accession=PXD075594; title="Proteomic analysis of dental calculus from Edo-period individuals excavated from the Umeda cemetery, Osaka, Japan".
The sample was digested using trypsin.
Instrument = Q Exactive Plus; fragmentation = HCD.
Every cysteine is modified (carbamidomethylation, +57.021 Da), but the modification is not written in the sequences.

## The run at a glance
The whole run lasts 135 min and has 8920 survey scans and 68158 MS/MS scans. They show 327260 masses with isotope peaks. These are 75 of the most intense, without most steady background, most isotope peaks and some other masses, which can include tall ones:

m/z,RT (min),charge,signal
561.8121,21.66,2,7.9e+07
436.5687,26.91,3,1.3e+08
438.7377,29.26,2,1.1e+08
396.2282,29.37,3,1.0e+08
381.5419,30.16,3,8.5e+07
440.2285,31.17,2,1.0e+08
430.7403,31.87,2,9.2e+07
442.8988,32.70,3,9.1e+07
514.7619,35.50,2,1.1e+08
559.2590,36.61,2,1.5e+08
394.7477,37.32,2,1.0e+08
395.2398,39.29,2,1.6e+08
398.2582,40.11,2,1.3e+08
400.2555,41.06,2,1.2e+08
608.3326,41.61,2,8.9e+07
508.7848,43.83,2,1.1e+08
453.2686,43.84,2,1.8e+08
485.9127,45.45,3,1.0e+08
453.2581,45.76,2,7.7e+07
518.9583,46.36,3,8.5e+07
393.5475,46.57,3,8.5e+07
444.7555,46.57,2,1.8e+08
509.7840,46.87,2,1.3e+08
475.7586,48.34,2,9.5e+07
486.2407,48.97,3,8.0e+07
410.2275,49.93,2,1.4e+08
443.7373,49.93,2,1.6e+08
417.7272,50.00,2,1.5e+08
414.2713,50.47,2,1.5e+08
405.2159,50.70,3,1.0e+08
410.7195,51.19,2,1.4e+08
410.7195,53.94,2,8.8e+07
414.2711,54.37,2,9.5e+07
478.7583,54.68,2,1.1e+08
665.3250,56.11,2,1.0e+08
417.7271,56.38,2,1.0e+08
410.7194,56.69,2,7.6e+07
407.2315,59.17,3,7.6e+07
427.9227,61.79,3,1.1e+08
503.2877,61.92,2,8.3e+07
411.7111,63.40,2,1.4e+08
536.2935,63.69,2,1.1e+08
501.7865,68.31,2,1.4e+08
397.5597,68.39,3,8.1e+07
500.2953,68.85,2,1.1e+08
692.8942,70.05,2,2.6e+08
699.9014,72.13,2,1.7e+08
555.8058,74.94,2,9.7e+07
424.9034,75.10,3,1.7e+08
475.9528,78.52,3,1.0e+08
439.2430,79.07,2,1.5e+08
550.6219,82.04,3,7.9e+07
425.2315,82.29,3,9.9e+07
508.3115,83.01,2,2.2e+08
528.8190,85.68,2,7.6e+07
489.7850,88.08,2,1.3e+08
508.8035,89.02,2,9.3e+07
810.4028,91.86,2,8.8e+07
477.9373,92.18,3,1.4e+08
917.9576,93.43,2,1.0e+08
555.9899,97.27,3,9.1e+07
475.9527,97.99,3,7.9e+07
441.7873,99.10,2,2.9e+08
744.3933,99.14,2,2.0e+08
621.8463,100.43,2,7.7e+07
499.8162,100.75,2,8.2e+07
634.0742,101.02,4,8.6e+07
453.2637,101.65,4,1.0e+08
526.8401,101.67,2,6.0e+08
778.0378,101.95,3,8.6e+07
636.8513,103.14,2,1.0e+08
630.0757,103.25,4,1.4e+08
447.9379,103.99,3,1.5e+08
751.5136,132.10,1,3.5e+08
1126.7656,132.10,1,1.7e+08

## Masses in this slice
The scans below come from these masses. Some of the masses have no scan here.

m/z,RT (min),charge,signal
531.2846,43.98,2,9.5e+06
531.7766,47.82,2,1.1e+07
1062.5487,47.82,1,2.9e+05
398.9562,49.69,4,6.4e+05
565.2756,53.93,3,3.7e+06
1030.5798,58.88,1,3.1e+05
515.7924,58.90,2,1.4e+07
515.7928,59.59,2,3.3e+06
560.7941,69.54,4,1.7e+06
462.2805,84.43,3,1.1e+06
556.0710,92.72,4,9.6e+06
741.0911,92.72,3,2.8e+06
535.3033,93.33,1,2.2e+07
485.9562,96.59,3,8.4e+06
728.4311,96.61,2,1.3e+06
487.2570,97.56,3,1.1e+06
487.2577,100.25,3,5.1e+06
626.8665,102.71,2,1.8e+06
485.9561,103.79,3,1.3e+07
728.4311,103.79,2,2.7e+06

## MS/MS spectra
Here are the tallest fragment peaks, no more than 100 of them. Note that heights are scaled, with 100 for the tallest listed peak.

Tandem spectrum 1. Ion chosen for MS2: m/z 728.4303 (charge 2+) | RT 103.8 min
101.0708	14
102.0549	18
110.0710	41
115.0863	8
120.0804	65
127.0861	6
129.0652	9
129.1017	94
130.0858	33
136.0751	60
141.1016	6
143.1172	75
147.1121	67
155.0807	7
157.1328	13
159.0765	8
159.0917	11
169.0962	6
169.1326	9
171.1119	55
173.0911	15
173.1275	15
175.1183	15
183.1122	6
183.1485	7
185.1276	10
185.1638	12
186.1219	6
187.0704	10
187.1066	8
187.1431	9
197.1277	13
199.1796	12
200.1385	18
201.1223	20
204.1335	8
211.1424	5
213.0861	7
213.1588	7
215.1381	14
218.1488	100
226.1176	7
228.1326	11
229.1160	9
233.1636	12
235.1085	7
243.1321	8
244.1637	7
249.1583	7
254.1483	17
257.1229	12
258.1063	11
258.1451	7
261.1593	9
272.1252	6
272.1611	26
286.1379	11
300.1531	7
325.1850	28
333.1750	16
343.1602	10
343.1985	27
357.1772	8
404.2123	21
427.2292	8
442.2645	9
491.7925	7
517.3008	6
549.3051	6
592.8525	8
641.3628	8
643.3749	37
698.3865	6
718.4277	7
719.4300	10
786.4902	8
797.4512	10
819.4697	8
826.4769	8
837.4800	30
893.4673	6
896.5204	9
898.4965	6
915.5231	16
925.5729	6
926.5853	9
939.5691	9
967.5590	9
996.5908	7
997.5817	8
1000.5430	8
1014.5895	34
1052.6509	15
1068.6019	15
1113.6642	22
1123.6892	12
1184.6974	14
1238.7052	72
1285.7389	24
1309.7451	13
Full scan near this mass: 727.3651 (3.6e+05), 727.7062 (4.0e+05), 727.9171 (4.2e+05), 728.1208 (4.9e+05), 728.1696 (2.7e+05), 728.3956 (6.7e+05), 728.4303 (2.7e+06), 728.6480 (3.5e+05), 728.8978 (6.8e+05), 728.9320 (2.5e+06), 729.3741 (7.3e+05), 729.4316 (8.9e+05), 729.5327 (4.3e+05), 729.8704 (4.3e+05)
Assignments:
* 147.1121 = y1
* 218.1488 = y2
* 333.1750 = y3
* 404.2123 = y4
* 517.3008 = y5
* 786.4902 = y7
* 915.5231 = y8
* 1014.5895 = y9
* 1113.6642 = y10
* 1184.6974 = y11
* 592.8525 = y11++
* 1285.7389 = y12
* 643.3749 = y12++
* 171.1119 = b2
* 272.1611 = b3
* 343.1985 = b4
* 442.2645 = b5
* 826.4769 = b8
* 939.5691 = b9
* 1052.6509 = b10
* 1123.6892 = b11
* 1238.7052 = b12
* 1309.7451 = b13
* 129.1017 = y1-H2O
* 130.0858 = y1-NH3
* 200.1385 = y2-H2O
* 201.1223 = y2-NH3
* 898.4965 = y8-NH3
* 996.5908 = y9-H2O
* 997.5817 = y9-NH3
* 254.1483 = b3-H2O
* 325.1850 = b4-H2O
* 143.1172 = a2
* 244.1637 = a3
* 719.4300 = p-H2O++
* 155.0807 = internal TA-H2O
* 157.1328 = internal LA-CO
* 159.0765 = internal AD-CO
* 173.0911 = internal TA
* 185.1276 = internal LA
* 187.0704 = internal AD
* 229.1160 = internal VE
* 258.1063 = internal ADA
* 300.1531 = internal LAD
* 102.0549 = immonium E
ID: AVTAVVERLLADAK, secure, 99%

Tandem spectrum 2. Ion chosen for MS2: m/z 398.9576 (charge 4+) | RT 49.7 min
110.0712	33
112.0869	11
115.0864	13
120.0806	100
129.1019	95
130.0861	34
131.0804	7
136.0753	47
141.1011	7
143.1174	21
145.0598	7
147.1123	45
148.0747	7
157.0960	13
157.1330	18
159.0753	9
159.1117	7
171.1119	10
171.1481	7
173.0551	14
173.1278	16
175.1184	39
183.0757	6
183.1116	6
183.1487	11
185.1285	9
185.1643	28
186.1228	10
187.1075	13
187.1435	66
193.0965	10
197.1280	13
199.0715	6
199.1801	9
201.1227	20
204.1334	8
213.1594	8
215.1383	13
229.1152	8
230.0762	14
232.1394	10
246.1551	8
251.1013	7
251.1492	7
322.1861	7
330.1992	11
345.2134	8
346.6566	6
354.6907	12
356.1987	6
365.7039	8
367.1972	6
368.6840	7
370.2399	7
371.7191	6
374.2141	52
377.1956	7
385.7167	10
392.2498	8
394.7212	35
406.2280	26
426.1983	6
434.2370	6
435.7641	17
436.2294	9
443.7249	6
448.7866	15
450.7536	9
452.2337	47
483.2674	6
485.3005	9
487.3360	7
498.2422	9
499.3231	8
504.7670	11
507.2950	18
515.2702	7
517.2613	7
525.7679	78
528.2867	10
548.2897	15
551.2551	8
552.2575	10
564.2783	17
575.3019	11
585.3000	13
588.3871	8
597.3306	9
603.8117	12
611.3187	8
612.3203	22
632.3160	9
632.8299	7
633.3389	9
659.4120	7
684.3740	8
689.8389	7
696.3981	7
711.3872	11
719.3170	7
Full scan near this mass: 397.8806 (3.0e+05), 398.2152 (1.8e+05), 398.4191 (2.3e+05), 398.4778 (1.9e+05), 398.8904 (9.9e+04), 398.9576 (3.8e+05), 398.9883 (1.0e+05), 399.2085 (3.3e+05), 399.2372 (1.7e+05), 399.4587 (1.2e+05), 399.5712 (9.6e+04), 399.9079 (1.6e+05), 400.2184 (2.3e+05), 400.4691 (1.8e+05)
Assignments:
* 175.1184 = y1
* 330.1992 = y5++
* 394.7212 = y6++
* 452.2337 = y7++
* 525.7679 = y8++
* 575.3019 = y9++
* 603.8117 = y10++
* 689.8389 = y12++
* 215.1383 = b2
* 385.7167 = y6-H2O++
* 443.7249 = y7-NH3++
* 197.1280 = b2-H2O
* 426.1983 = b5-H2O
* 187.1435 = a2
* 230.0762 = internal DGG
* 112.0869 = immonium R-NH3
* 120.0806 = immonium F
ID: TLDGGVFDQ(deam)AKRER, secure, 98%

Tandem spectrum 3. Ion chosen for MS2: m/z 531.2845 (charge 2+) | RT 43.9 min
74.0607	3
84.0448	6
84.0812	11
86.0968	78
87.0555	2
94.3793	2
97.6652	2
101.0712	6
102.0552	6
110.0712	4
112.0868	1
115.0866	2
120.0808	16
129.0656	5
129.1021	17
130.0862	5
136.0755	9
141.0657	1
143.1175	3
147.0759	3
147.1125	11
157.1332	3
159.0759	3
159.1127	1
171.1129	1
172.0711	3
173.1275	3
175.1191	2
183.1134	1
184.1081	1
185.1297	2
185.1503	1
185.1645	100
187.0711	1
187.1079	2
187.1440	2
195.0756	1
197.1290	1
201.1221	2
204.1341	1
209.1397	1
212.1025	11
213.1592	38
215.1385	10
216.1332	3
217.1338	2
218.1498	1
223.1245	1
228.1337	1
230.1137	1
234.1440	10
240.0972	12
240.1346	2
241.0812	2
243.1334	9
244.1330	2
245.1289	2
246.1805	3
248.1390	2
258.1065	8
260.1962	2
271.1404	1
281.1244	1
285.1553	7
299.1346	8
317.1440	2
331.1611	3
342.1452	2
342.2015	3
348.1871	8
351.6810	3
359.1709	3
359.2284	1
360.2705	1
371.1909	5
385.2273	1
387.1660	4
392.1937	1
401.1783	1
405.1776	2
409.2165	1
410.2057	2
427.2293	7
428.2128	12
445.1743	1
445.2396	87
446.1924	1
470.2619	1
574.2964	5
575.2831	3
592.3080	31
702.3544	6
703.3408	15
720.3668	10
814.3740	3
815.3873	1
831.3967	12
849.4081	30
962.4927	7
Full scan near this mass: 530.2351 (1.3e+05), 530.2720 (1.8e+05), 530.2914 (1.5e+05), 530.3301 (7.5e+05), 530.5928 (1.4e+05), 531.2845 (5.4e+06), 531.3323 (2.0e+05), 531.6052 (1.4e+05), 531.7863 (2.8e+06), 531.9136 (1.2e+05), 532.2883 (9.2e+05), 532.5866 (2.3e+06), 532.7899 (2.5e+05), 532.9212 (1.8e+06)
Assignments:
* 147.1125 = y1
* 234.1440 = y2
* 348.1871 = y3
* 445.2396 = y4
* 223.1245 = y4++
* 592.3080 = y5
* 720.3668 = y6
* 849.4081 = y7
* 962.4927 = y8
* 213.1592 = b2
* 342.2015 = b3
* 470.2619 = b4
* 129.1021 = y1-H2O
* 130.0862 = y1-NH3
* 216.1332 = y2-H2O
* 331.1611 = y3-NH3
* 427.2293 = y4-H2O
* 428.2128 = y4-NH3
* 574.2964 = y5-H2O
* 575.2831 = y5-NH3
* 702.3544 = y6-H2O
* 703.3408 = y6-NH3
* 351.6810 = y6-H2O++
* 831.3967 = y7-H2O
* 185.1645 = a2
* 184.1081 = internal PN-CO
* 212.1025 = internal PN
* 215.1385 = internal LE-CO
* 217.1338 = internal FP-CO
* 230.1137 = internal EQ-CO
* 240.0972 = internal EQ-H2O
* 243.1334 = internal LE
* 245.1289 = internal FP
* 258.1065 = internal EQ
* 281.1244 = internal PNS-H2O
* 299.1346 = internal PNS
* 359.1709 = internal FPN
* 371.1909 = internal LEQ
* 387.1660 = internal EQF-H2O
* 405.1776 = internal EQF
* 84.0448 = immonium E-H2O
* 84.0812 = immonium K-NH3
* 86.0968 = immonium L/I
* 87.0555 = immonium N
* 101.0712 = immonium Q
* 102.0552 = immonium E
* 120.0808 = immonium F
ID: VLEQFPNSK, secure, 99%

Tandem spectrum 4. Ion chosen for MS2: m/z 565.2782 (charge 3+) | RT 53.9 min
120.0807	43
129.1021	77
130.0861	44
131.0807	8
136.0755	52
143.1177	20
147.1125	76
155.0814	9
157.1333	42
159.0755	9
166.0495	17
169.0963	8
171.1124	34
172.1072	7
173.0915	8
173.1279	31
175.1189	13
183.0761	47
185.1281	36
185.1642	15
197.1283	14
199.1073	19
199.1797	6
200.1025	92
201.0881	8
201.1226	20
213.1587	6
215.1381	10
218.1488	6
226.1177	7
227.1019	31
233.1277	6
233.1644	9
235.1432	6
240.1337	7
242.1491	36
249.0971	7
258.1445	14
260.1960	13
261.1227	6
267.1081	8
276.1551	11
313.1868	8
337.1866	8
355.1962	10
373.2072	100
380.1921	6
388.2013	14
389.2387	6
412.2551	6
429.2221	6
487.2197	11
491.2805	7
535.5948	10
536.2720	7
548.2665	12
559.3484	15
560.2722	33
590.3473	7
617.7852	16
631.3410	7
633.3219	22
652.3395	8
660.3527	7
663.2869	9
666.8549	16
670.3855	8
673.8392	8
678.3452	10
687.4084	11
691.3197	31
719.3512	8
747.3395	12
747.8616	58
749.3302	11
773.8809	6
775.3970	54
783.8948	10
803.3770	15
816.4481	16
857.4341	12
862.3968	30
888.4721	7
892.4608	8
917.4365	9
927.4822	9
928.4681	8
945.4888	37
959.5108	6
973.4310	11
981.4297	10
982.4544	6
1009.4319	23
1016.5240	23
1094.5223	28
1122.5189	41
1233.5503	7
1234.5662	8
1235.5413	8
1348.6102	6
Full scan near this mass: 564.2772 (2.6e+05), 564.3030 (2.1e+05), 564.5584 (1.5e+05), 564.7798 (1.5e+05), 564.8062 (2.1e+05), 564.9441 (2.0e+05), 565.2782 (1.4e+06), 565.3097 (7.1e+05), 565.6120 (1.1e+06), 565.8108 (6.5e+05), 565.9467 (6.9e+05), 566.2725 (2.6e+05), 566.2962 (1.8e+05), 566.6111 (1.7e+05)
Assignments:
* 147.1125 = y1
* 276.1551 = y2
* 373.2072 = y3
* 536.2720 = y4
* 633.3219 = y5
* 560.2722 = y10++
* 1234.5662 = y11
* 617.7852 = y11++
* 691.3197 = y12++
* 747.8616 = y13++
* 200.1025 = b2
* 313.1868 = b3
* 129.1021 = y1-H2O
* 130.0861 = y1-NH3
* 258.1445 = y2-H2O
* 355.1962 = y3-H2O
* 803.3770 = y14-NH3++
* 183.0761 = b2-NH3
* 172.1072 = a2
* 487.2197 = internal EPYP
* 120.0807 = immonium F
* 136.0755 = immonium Y
ID: AQLFDGRSGEPYPEK, secure, 99%

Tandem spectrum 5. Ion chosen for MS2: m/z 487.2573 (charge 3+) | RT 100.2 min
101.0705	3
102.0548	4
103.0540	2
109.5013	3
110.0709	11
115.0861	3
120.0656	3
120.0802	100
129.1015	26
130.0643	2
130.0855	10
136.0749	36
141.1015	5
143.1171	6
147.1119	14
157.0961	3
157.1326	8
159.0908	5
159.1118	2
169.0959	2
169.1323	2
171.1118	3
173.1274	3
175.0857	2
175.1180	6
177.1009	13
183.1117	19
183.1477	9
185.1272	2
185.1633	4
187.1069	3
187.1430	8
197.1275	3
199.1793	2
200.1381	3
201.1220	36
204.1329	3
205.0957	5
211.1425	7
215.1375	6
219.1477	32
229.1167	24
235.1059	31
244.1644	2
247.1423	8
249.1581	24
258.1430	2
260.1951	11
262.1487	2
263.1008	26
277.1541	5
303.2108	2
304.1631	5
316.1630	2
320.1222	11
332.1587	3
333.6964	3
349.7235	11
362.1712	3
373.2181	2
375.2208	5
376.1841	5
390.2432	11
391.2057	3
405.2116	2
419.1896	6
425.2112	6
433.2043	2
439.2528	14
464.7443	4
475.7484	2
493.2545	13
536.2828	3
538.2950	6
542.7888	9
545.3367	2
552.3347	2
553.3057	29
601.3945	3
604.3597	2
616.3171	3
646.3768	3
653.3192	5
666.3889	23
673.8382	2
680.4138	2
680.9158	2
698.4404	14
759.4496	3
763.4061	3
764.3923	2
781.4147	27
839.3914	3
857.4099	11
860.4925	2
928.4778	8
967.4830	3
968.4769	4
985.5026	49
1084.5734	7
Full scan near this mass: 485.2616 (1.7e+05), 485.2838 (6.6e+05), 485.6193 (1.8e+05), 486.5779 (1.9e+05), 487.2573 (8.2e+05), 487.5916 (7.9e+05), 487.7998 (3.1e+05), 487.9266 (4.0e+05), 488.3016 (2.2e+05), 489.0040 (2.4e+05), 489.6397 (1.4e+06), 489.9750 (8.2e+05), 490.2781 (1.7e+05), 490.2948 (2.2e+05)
Assignments:
* 147.1119 = y1
* 303.2108 = y2
* 390.2432 = y3
* 553.3057 = y4
* 277.1541 = y4++
* 666.3889 = y5
* 333.6964 = y5++
* 781.4147 = y6
* 928.4778 = y7
* 464.7443 = y7++
* 985.5026 = y8
* 493.2545 = y8++
* 1084.5734 = y9
* 542.7888 = y9++
* 616.3171 = y10++
* 673.8382 = y11++
* 229.1167 = b2
* 376.1841 = b3
* 129.1015 = y1-H2O
* 130.0855 = y1-NH3
* 373.2181 = y3-NH3
* 536.2828 = y4-NH3
* 763.4061 = y6-H2O
* 764.3923 = y6-NH3
* 968.4769 = y8-NH3
* 201.1220 = a2
* 157.0961 = internal VG
* 177.1009 = internal GF-CO
* 205.0957 = internal GF
* 219.1477 = internal FV-CO
* 235.1059 = internal DF-CO
* 247.1423 = internal FV
* 263.1008 = internal DF
* 304.1631 = internal FVG
* 320.1222 = internal GFD
* 362.1712 = internal DFV
* 419.1896 = internal DFVG
* 433.2043 = internal GFDI
* 120.0802 = immonium F
* 136.0749 = immonium Y
ID: LDFVGFDIYSRK, secure, 99%

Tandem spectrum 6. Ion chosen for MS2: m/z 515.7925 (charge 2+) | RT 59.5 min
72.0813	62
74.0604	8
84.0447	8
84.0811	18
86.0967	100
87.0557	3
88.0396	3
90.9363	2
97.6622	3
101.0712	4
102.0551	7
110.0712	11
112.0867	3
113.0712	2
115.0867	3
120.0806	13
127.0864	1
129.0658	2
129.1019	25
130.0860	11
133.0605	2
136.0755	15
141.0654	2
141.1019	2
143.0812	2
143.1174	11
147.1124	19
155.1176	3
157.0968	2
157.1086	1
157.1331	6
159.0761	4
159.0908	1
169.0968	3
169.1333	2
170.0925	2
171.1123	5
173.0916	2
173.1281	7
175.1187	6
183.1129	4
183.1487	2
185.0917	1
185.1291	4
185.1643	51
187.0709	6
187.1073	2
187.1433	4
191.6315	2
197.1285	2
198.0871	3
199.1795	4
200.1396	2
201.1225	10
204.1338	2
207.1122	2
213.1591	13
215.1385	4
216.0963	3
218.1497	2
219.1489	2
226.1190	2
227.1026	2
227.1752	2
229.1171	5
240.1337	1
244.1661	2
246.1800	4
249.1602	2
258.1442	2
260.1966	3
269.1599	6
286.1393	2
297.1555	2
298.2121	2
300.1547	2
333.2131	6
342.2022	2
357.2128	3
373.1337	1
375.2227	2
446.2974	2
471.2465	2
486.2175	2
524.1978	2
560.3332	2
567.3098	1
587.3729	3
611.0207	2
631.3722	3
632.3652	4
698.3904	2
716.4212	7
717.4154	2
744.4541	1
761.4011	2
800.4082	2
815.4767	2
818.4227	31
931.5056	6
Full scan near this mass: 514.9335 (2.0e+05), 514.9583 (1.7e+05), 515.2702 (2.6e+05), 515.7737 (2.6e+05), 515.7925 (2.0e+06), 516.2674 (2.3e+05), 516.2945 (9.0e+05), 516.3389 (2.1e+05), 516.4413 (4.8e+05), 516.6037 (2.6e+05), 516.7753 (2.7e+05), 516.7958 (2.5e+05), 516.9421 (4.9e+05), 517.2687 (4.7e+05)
Assignments:
* 147.1124 = y1
* 246.1800 = y2
* 333.2131 = y3
* 446.2974 = y4
* 632.3652 = y6
* 761.4011 = y7
* 818.4227 = y8
* 931.5056 = y9
* 213.1591 = b2
* 129.1019 = y1-H2O
* 130.0860 = y1-NH3
* 800.4082 = y8-H2O
* 185.1643 = a2
* 143.1174 = internal LG-CO
* 159.0761 = internal GE-CO
* 169.0968 = internal SV-H2O
* 171.1123 = internal LG
* 173.1281 = internal LS-CO
* 183.1129 = internal LS-H2O
* 187.0709 = internal GE
* 187.1073 = internal SV
* 201.1225 = internal LS
* 300.1547 = internal LGE
* 373.1337 = internal GEGE
* 72.0813 = immonium V
* 84.0447 = immonium E-H2O
* 84.0811 = immonium K-NH3
* 86.0967 = immonium L/I
* 102.0551 = immonium E
ID: VLGEGELSVK, secure, 99%

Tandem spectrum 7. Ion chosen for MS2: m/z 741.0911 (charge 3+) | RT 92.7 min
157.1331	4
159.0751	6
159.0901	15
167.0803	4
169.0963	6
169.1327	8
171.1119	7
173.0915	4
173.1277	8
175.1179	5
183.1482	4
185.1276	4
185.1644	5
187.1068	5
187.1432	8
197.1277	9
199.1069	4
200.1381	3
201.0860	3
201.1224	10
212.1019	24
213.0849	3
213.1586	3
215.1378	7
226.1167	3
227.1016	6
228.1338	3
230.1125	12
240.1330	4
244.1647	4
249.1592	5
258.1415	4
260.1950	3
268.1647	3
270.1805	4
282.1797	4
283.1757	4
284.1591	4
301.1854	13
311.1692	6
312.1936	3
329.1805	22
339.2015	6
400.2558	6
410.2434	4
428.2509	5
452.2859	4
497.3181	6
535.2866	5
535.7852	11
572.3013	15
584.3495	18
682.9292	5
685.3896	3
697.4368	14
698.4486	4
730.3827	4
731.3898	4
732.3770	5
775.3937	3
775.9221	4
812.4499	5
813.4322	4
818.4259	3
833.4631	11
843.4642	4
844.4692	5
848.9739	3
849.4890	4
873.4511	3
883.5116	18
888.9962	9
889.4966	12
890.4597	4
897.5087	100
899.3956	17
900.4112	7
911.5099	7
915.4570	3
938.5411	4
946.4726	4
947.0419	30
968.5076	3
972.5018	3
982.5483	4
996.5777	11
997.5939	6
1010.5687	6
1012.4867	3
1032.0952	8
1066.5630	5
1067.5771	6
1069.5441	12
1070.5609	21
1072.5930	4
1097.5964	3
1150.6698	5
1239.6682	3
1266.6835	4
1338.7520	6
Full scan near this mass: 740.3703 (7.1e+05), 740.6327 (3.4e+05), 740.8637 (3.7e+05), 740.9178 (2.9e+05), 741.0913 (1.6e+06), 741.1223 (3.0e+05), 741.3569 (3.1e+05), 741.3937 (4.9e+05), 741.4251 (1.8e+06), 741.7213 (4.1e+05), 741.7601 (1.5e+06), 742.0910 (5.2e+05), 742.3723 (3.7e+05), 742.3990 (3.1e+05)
Assignments:
* 244.1647 = y2
* 497.3181 = y4
* 249.1592 = y4++
* 584.3495 = y5
* 697.4368 = y6
* 883.5116 = y7
* 1150.6698 = y10
* 897.5087 = y16++
* 947.0419 = y17++
* 996.5777 = y18++
* 1032.0952 = y19++
* 159.0751 = b2
* 230.1125 = b3
* 329.1805 = b4
* 428.2509 = b5
* 1338.7520 = b14
* 888.9962 = y16-NH3++
* 212.1019 = b3-H2O
* 311.1692 = b4-H2O
* 982.5483 = b10-H2O
* 301.1854 = a4
* 400.2558 = a5
* 169.0963 = internal AP
* 169.1327 = internal VP-CO
* 171.1119 = internal AV
* 173.0915 = internal TA
* 173.1277 = internal IS-CO
* 197.1277 = internal VP
* 201.1224 = internal IS
* 240.1330 = internal APA
* 268.1647 = internal PAV
* 270.1805 = internal AVV
* 339.2015 = internal APAV
* 159.0901 = immonium W
* 889.4966 = y16-NH3++ 13C
ID: GTAVVPGVRYAPAVWISPRPK, secure, 99%

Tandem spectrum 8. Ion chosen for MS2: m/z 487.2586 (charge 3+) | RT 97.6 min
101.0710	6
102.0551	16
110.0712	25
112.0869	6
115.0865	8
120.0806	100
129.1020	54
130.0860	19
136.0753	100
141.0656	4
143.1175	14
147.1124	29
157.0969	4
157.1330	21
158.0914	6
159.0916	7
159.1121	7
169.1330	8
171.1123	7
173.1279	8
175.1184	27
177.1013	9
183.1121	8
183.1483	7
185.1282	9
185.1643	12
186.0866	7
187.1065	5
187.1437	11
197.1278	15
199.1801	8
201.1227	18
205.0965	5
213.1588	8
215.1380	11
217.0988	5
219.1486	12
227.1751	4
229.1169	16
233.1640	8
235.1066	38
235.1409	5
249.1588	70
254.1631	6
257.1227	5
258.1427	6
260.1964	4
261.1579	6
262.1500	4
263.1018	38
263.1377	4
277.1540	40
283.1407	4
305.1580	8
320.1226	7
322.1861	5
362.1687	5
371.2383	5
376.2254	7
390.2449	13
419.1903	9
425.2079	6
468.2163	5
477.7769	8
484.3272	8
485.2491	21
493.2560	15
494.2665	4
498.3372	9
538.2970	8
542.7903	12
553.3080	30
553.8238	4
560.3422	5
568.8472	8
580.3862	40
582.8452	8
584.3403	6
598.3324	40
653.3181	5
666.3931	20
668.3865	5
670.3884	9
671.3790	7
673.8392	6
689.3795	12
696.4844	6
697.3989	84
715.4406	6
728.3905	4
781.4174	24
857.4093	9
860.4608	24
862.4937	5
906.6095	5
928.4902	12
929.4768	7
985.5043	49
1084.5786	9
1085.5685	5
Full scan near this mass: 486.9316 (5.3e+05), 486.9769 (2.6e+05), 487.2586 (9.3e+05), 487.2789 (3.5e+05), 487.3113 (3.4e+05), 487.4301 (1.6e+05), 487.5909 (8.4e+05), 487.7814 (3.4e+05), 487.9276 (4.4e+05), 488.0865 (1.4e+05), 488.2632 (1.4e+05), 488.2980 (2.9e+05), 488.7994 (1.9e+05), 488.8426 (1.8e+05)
The same precursor as scan 5, but 3 min earlier. Recurring here: that scan's y5, y6, y7, y8, y8++, y9, y9++ and y11++.
Assignments:
* 147.1124 = y1
* 390.2449 = y3
* 553.3080 = y4
* 277.1540 = y4++
* 666.3931 = y5
* 781.4174 = y6
* 928.4902 = y7
* 985.5043 = y8
* 493.2560 = y8++
* 1084.5786 = y9
* 542.7903 = y9++
* 673.8392 = y11++
* 229.1169 = b2
* 129.1020 = y1-H2O
* 130.0860 = y1-NH3
* 201.1227 = a2
* 320.1226 = internal GFD
* 362.1687 = internal DFV
* 419.1903 = internal DFVG
* 112.0869 = immonium R-NH3
* 120.0806 = immonium F
* 136.0753 = immonium Y
ID: LDFVGFDIYSRK, secure, 99%

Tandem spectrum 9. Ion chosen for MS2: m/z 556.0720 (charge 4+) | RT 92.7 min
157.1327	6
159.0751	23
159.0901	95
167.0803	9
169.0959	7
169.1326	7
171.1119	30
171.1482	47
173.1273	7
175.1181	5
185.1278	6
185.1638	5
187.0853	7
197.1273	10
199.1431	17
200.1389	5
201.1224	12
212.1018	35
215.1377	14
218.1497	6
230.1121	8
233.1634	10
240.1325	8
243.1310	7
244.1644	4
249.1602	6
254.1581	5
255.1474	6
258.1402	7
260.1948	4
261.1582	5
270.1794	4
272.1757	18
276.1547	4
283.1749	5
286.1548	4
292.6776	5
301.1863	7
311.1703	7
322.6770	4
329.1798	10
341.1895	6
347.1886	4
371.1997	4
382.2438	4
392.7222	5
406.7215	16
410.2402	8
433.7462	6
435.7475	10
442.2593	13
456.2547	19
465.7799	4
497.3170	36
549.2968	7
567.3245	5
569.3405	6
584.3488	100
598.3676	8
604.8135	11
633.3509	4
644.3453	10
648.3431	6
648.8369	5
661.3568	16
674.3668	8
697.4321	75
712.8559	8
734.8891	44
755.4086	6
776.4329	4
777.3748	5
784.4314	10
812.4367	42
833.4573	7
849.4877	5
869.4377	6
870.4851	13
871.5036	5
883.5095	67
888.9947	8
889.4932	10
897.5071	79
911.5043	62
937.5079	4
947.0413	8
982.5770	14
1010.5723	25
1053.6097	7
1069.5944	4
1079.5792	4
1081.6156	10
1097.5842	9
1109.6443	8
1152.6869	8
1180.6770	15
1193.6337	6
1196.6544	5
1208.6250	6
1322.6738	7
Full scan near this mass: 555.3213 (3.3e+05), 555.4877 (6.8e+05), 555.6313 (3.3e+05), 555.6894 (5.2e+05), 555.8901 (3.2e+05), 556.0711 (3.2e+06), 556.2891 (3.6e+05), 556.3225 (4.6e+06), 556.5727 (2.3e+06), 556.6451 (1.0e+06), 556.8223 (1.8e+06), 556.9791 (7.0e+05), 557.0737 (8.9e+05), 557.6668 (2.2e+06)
Same neutral mass as scan 7, at another charge and at about the same time. Recurring here: scan 7's y2, y4, y4++, y5, y6, y7, y16++ and y17++.
Assignments:
* 244.1644 = y2
* 497.3170 = y4
* 249.1602 = y4++
* 584.3488 = y5
* 292.6776 = y5++
* 697.4321 = y6
* 883.5095 = y7
* 442.2593 = y7++
* 982.5770 = y8
* 1053.6097 = y9
* 897.5071 = y16++
* 947.0413 = y17++
* 159.0751 = b2
* 230.1121 = b3
* 329.1798 = b4
* 911.5043 = b18++
* 567.3245 = y5-NH3
* 433.7462 = y7-NH3++
* 888.9947 = y16-NH3++
* 212.1018 = b3-H2O
* 311.1703 = b4-H2O
* 410.2402 = b5-H2O
* 661.3568 = b14-NH3++
* 301.1863 = a4
* 169.0959 = internal AP
* 169.1326 = internal VP-CO
* 171.1119 = internal AV
* 171.1482 = internal VV-CO
* 173.1273 = internal IS-CO
* 197.1273 = internal VP
* 199.1431 = internal VV
* 201.1224 = internal IS
* 240.1325 = internal APA
* 254.1581 = internal PR
* 270.1794 = internal AVV
* 286.1548 = internal VW
* 341.1895 = internal SPR
* 644.3453 = internal PGVRYA
* 159.0901 = immonium W
* 889.4932 = y16-NH3++ 13C
ID: GTAVVPGVRYAPAVWISPRPK, secure, 99%

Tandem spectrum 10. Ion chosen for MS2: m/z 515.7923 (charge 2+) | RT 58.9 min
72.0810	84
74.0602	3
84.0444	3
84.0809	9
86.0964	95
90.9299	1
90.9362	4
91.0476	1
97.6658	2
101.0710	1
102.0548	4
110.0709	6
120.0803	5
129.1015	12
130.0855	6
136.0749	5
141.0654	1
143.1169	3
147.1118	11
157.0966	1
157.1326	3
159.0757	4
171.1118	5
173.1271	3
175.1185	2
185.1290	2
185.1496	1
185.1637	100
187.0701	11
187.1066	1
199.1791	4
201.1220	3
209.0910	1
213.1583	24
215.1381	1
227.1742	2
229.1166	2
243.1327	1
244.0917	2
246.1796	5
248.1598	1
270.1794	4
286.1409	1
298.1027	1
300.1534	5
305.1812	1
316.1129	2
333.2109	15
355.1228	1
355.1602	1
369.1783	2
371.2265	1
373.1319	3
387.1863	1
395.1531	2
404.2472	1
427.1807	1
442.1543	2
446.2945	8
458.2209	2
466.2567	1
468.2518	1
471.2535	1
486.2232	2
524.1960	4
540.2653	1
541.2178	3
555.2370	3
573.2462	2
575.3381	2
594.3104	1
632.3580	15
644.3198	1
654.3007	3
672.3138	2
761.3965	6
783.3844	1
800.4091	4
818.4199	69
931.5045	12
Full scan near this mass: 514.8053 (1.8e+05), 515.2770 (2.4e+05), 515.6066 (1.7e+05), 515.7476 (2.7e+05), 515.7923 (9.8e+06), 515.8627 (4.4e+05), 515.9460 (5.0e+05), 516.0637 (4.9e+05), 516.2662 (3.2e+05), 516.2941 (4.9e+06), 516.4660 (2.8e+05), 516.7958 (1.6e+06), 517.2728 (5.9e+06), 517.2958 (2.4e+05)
The same precursor as scan 6. The peaks in common include scan 6's y1, y2, y3, y4, y6, y7, y8 and y9.
Assignments:
* 147.1118 = y1
* 246.1796 = y2
* 333.2109 = y3
* 446.2945 = y4
* 575.3381 = y5
* 632.3580 = y6
* 761.3965 = y7
* 818.4199 = y8
* 931.5045 = y9
* 466.2567 = y9++
* 213.1583 = b2
* 270.1794 = b3
* 129.1015 = y1-H2O
* 130.0855 = y1-NH3
* 800.4091 = y8-H2O
* 185.1637 = a2
* 143.1169 = internal LG-CO
* 159.0757 = internal GE-CO
* 171.1118 = internal LG
* 173.1271 = internal LS-CO
* 187.0701 = internal GE
* 187.1066 = internal SV
* 201.1220 = internal LS
* 215.1381 = internal EL-CO
* 243.1327 = internal EL
* 244.0917 = internal GEG
* 298.1027 = internal EGE-H2O
* 300.1534 = internal LGE
* 316.1129 = internal EGE
* 373.1319 = internal GEGE
* 387.1863 = internal GELS
* 72.0810 = immonium V
* 84.0444 = immonium E-H2O
* 84.0809 = immonium K-NH3
* 86.0964 = immonium L/I
* 102.0548 = immonium E
ID: VLGEGELSVK, secure, 99%

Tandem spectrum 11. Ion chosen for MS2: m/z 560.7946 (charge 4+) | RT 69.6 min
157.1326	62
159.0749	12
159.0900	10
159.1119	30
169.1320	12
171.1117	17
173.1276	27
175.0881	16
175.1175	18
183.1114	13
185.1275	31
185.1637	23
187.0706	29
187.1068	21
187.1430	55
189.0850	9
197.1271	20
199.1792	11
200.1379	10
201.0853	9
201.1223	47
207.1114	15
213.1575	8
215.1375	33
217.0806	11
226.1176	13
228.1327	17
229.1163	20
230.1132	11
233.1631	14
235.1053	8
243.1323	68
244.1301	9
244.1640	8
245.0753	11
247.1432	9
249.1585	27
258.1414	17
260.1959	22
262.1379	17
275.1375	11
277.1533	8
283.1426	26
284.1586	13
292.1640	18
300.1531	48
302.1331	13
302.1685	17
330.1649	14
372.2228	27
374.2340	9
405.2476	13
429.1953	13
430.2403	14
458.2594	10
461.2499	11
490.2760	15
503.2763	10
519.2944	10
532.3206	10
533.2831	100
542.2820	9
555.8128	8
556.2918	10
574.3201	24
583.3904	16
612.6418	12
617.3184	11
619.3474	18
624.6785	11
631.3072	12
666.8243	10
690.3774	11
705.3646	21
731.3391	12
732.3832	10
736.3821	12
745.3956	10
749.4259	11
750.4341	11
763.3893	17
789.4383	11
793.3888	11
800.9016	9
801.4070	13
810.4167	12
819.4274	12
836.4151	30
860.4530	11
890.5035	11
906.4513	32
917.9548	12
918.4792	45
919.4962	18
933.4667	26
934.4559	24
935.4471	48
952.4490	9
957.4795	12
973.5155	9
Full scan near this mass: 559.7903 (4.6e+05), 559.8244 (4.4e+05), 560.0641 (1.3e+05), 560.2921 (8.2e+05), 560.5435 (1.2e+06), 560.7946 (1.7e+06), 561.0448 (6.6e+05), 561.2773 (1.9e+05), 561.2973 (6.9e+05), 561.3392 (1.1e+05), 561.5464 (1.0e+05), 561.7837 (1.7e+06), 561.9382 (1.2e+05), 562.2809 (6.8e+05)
Assignments:
* 374.2340 = y3
* 503.2763 = y4
* 574.3201 = y5
* 619.3474 = y11++
* 736.3821 = y13++
* 800.9016 = y14++
* 836.4151 = y15++
* 917.9548 = y16++
* 292.1640 = b2
* 405.2476 = b3
* 933.4667 = b16++
* 258.1414 = y2-NH3
* 275.1375 = b2-NH3
* 556.2918 = p-NH3++++
* 801.4070 = y14++ 13C
ID: YKIYAESFRGAEHLAEVQK as its M+1 isotope, probable, 90%

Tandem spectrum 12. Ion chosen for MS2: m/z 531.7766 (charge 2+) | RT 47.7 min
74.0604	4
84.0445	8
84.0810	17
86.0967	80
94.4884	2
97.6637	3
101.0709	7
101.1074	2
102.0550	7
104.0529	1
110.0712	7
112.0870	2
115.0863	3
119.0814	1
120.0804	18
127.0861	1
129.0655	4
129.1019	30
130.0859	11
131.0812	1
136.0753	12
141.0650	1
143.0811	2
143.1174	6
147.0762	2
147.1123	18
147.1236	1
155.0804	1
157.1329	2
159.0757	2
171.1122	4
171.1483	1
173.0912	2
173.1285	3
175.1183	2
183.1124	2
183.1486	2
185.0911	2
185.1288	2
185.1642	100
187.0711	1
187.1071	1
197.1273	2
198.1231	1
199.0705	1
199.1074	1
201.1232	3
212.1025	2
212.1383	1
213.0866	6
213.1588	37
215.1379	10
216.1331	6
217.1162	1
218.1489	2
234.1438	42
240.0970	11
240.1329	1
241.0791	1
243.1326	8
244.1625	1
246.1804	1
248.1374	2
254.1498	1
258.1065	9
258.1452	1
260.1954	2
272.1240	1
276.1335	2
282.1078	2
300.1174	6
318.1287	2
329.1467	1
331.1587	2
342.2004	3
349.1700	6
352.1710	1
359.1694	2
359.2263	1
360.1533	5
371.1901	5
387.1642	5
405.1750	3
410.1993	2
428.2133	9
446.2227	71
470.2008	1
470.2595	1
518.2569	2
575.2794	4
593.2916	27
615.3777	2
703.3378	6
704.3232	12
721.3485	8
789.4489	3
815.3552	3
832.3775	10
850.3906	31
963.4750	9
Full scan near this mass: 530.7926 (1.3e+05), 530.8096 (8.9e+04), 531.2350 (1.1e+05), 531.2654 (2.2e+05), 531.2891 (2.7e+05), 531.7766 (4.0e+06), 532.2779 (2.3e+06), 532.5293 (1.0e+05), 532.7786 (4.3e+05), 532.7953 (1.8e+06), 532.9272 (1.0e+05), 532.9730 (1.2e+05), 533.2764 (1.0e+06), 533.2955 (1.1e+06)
Compared with scan 3, the neutral mass is about 0.98 Da heavier. Recurring here: that scan's b2, b3, b4, y1 and y2. Shifted by that mass: that scan's y3 to 349.1700, y4 to 446.2227, y5 to 593.2916, y6 to 721.3485, y7 to 850.3906.
Assignments:
* 147.1123 = y1
* 234.1438 = y2
* 349.1700 = y3
* 446.2227 = y4
* 593.2916 = y5
* 721.3485 = y6
* 850.3906 = y7
* 963.4750 = y8
* 213.1588 = b2
* 342.2004 = b3
* 470.2595 = b4
* 129.1019 = y1-H2O
* 130.0859 = y1-NH3
* 216.1331 = y2-H2O
* 217.1162 = y2-NH3
* 331.1587 = y3-H2O
* 428.2133 = y4-H2O
* 575.2794 = y5-H2O
* 703.3378 = y6-H2O
* 704.3232 = y6-NH3
* 352.1710 = y6-H2O++
* 832.3775 = y7-H2O
* 185.1642 = a2
* 185.0911 = internal PN(deam)-CO
* 213.0866 = internal PN(deam)
* 215.1379 = internal LE-CO
* 240.0970 = internal EQ-H2O
* 243.1326 = internal LE
* 248.1374 = internal QF-CO
* 258.1065 = internal EQ
* 276.1335 = internal QF
* 282.1078 = internal PN(deam)S-H2O
* 300.1174 = internal PN(deam)S
* 360.1533 = internal FPN(deam)
* 371.1901 = internal LEQ
* 387.1642 = internal EQF-H2O
* 405.1750 = internal EQF
* 518.2569 = internal LEQF
* 84.0445 = immonium E-H2O
* 84.0810 = immonium K-NH3
* 86.0967 = immonium L/I
* 101.0709 = immonium Q
* 101.1074 = immonium K
* 102.0550 = immonium E
* 120.0804 = immonium F
ID: VLEQFPN(deam)SK, secure, 99%

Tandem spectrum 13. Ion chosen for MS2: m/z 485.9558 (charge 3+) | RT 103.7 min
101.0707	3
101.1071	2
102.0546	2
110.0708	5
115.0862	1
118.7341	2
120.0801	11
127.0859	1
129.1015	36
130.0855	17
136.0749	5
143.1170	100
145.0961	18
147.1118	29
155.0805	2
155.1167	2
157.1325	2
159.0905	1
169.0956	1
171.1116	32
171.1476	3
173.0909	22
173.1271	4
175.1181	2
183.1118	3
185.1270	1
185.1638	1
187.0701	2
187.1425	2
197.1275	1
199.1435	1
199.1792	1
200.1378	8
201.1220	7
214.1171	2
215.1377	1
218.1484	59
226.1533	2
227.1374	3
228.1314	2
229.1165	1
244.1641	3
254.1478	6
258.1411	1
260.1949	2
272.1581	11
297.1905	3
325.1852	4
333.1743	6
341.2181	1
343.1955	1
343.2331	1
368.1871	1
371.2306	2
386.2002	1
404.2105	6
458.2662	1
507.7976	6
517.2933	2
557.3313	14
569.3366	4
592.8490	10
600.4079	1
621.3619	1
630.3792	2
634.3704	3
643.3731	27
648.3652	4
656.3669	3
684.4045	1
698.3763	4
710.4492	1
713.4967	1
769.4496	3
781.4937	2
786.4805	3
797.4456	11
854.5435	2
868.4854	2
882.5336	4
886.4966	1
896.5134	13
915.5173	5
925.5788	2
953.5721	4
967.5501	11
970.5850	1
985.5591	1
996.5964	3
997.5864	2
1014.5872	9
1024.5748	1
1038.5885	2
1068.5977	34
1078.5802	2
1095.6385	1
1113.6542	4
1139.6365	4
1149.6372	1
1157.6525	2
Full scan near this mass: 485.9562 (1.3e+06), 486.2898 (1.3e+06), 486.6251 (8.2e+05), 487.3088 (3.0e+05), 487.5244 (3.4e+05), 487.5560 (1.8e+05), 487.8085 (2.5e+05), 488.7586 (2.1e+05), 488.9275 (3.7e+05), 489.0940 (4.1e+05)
Same neutral mass as scan 1, in a different charge state and at about the same time. The peaks in common include that scan's y4, y5, y7, y8, y9, y10, y11++ and y12++.
Assignments:
* 147.1118 = y1
* 218.1484 = y2
* 333.1743 = y3
* 404.2105 = y4
* 517.2933 = y5
* 630.3792 = y6
* 786.4805 = y7
* 915.5173 = y8
* 458.2662 = y8++
* 1014.5872 = y9
* 507.7976 = y9++
* 1113.6542 = y10
* 557.3313 = y10++
* 592.8490 = y11++
* 643.3731 = y12++
* 171.1116 = b2
* 272.1581 = b3
* 343.1955 = b4
* 129.1015 = y1-H2O
* 130.0855 = y1-NH3
* 200.1378 = y2-H2O
* 201.1220 = y2-NH3
* 386.2002 = y4-H2O
* 769.4496 = y7-NH3
* 1095.6385 = y10-H2O
* 634.3704 = y12-H2O++
* 254.1478 = b3-H2O
* 325.1852 = b4-H2O
* 143.1170 = a2
* 244.1641 = a3
* 145.0961 = internal TA-CO
* 155.0805 = internal TA-H2O
* 157.1325 = internal LA-CO
* 171.1476 = internal VV-CO
* 173.0909 = internal TA
* 185.1270 = internal LA
* 187.0701 = internal AD
* 199.1435 = internal VV
* 229.1165 = internal VE
* 101.1071 = immonium K
* 102.0546 = immonium E
ID: AVTAVVERLLADAK, secure, 99%

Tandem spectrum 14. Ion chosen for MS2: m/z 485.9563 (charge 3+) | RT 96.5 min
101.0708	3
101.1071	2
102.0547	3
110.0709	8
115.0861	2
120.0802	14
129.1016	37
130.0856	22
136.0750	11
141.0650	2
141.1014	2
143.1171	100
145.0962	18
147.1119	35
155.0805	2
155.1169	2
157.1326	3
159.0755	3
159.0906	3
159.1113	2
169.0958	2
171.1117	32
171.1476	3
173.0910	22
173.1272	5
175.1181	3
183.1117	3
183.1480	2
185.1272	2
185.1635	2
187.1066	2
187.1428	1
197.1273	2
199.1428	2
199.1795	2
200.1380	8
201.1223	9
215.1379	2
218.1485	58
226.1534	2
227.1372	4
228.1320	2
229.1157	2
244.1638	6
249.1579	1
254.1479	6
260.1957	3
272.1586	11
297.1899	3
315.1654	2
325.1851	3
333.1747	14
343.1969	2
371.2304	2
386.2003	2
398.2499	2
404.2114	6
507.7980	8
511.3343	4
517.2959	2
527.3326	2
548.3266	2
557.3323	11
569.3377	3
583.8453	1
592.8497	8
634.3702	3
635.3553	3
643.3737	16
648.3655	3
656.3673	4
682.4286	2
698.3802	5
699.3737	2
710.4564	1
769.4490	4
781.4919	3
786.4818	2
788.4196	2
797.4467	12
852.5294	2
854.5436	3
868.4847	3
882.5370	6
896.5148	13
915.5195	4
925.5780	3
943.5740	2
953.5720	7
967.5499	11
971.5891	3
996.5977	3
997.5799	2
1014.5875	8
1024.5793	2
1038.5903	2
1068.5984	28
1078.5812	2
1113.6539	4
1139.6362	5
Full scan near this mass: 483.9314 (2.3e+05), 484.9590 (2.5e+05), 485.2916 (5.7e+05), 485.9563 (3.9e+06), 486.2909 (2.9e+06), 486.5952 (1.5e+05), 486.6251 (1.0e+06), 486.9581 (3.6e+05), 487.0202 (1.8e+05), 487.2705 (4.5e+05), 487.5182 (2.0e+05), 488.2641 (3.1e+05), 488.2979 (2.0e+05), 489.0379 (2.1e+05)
Same neutral mass as scan 1, in a different charge state, but 7 min earlier. The peaks in common include scan 1's y4, y5, y7, y8, y9, y10, y11++ and y12++.
Assignments:
* 147.1119 = y1
* 218.1485 = y2
* 333.1747 = y3
* 404.2114 = y4
* 517.2959 = y5
* 786.4818 = y7
* 915.5195 = y8
* 1014.5875 = y9
* 507.7980 = y9++
* 1113.6539 = y10
* 557.3323 = y10++
* 592.8497 = y11++
* 643.3737 = y12++
* 171.1117 = b2
* 272.1586 = b3
* 343.1969 = b4
* 129.1016 = y1-H2O
* 130.0856 = y1-NH3
* 200.1380 = y2-H2O
* 201.1223 = y2-NH3
* 315.1654 = y3-H2O
* 386.2003 = y4-H2O
* 769.4490 = y7-NH3
* 548.3266 = y10-H2O++
* 583.8453 = y11-H2O++
* 634.3702 = y12-H2O++
* 254.1479 = b3-H2O
* 325.1851 = b4-H2O
* 143.1171 = a2
* 244.1638 = a3
* 145.0962 = internal TA-CO
* 155.0805 = internal TA-H2O
* 157.1326 = internal LA-CO
* 171.1476 = internal VV-CO
* 173.0910 = internal TA
* 185.1272 = internal LA
* 199.1428 = internal VV
* 229.1157 = internal VE
* 101.1071 = immonium K
* 102.0547 = immonium E
ID: AVTAVVERLLADAK, secure, 99%

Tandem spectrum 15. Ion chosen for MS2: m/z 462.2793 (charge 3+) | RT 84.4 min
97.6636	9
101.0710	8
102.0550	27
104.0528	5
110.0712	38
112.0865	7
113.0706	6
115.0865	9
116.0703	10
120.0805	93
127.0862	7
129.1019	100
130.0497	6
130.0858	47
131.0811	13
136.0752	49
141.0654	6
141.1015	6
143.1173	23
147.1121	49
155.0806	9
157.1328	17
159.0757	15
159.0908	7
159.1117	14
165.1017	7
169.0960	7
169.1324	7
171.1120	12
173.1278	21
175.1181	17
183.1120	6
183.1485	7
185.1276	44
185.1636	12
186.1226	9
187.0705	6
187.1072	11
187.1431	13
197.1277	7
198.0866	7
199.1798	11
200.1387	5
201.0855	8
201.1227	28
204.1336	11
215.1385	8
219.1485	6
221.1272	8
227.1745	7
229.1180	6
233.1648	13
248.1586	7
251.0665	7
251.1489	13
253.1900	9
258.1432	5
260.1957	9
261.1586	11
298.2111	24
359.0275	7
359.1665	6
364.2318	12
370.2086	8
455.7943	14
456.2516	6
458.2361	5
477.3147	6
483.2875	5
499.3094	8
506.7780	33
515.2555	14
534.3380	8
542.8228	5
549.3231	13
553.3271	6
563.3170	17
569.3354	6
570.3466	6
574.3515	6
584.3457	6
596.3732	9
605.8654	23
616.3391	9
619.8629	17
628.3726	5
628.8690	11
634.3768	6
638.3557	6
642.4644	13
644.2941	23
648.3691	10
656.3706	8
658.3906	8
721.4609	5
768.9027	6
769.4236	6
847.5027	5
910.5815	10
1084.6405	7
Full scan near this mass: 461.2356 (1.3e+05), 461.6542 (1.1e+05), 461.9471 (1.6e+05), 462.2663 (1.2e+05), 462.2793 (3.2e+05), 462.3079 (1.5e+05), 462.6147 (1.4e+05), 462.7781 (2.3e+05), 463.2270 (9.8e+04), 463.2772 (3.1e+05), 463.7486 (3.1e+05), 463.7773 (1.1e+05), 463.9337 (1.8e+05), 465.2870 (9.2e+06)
Assignments:
* 147.1121 = y1
* 260.1957 = y2
* 187.1431 = y3++
* 642.4644 = y5
* 359.1665 = b3
* 458.2361 = b4
* 515.2555 = b5
* 644.2941 = b6
* 506.7780 = b9++
* 563.3170 = b10++
* 619.8629 = b11++
* 129.1019 = y1-H2O
* 130.0858 = y1-NH3
* 102.0550 = immonium E
* 112.0865 = immonium R-NH3
ID: SRDVGEVLRLLK, probable, 95%

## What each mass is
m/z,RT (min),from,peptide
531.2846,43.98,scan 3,VLEQFPNSK
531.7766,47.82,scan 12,VLEQFPN(deam)SK
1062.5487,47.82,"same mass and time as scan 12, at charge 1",VLEQFPN(deam)SK
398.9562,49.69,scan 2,TLDGGVFDQ(deam)AKRER
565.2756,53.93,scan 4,AQLFDGRSGEPYPEK
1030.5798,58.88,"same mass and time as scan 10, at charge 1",VLGEGELSVK
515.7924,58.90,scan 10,VLGEGELSVK
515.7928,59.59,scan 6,VLGEGELSVK
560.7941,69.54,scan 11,YKIYAESFRGAEHLAEVQK as its M+1 isotope
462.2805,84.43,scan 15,SRDVGEVLRLLK
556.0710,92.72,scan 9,GTAVVPGVRYAPAVWISPRPK
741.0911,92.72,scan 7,GTAVVPGVRYAPAVWISPRPK
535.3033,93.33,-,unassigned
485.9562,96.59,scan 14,AVTAVVERLLADAK
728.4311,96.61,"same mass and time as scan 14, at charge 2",AVTAVVERLLADAK
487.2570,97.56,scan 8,LDFVGFDIYSRK
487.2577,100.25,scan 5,LDFVGFDIYSRK
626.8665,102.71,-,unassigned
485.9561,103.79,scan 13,AVTAVVERLLADAK
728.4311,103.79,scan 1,AVTAVVERLLADAK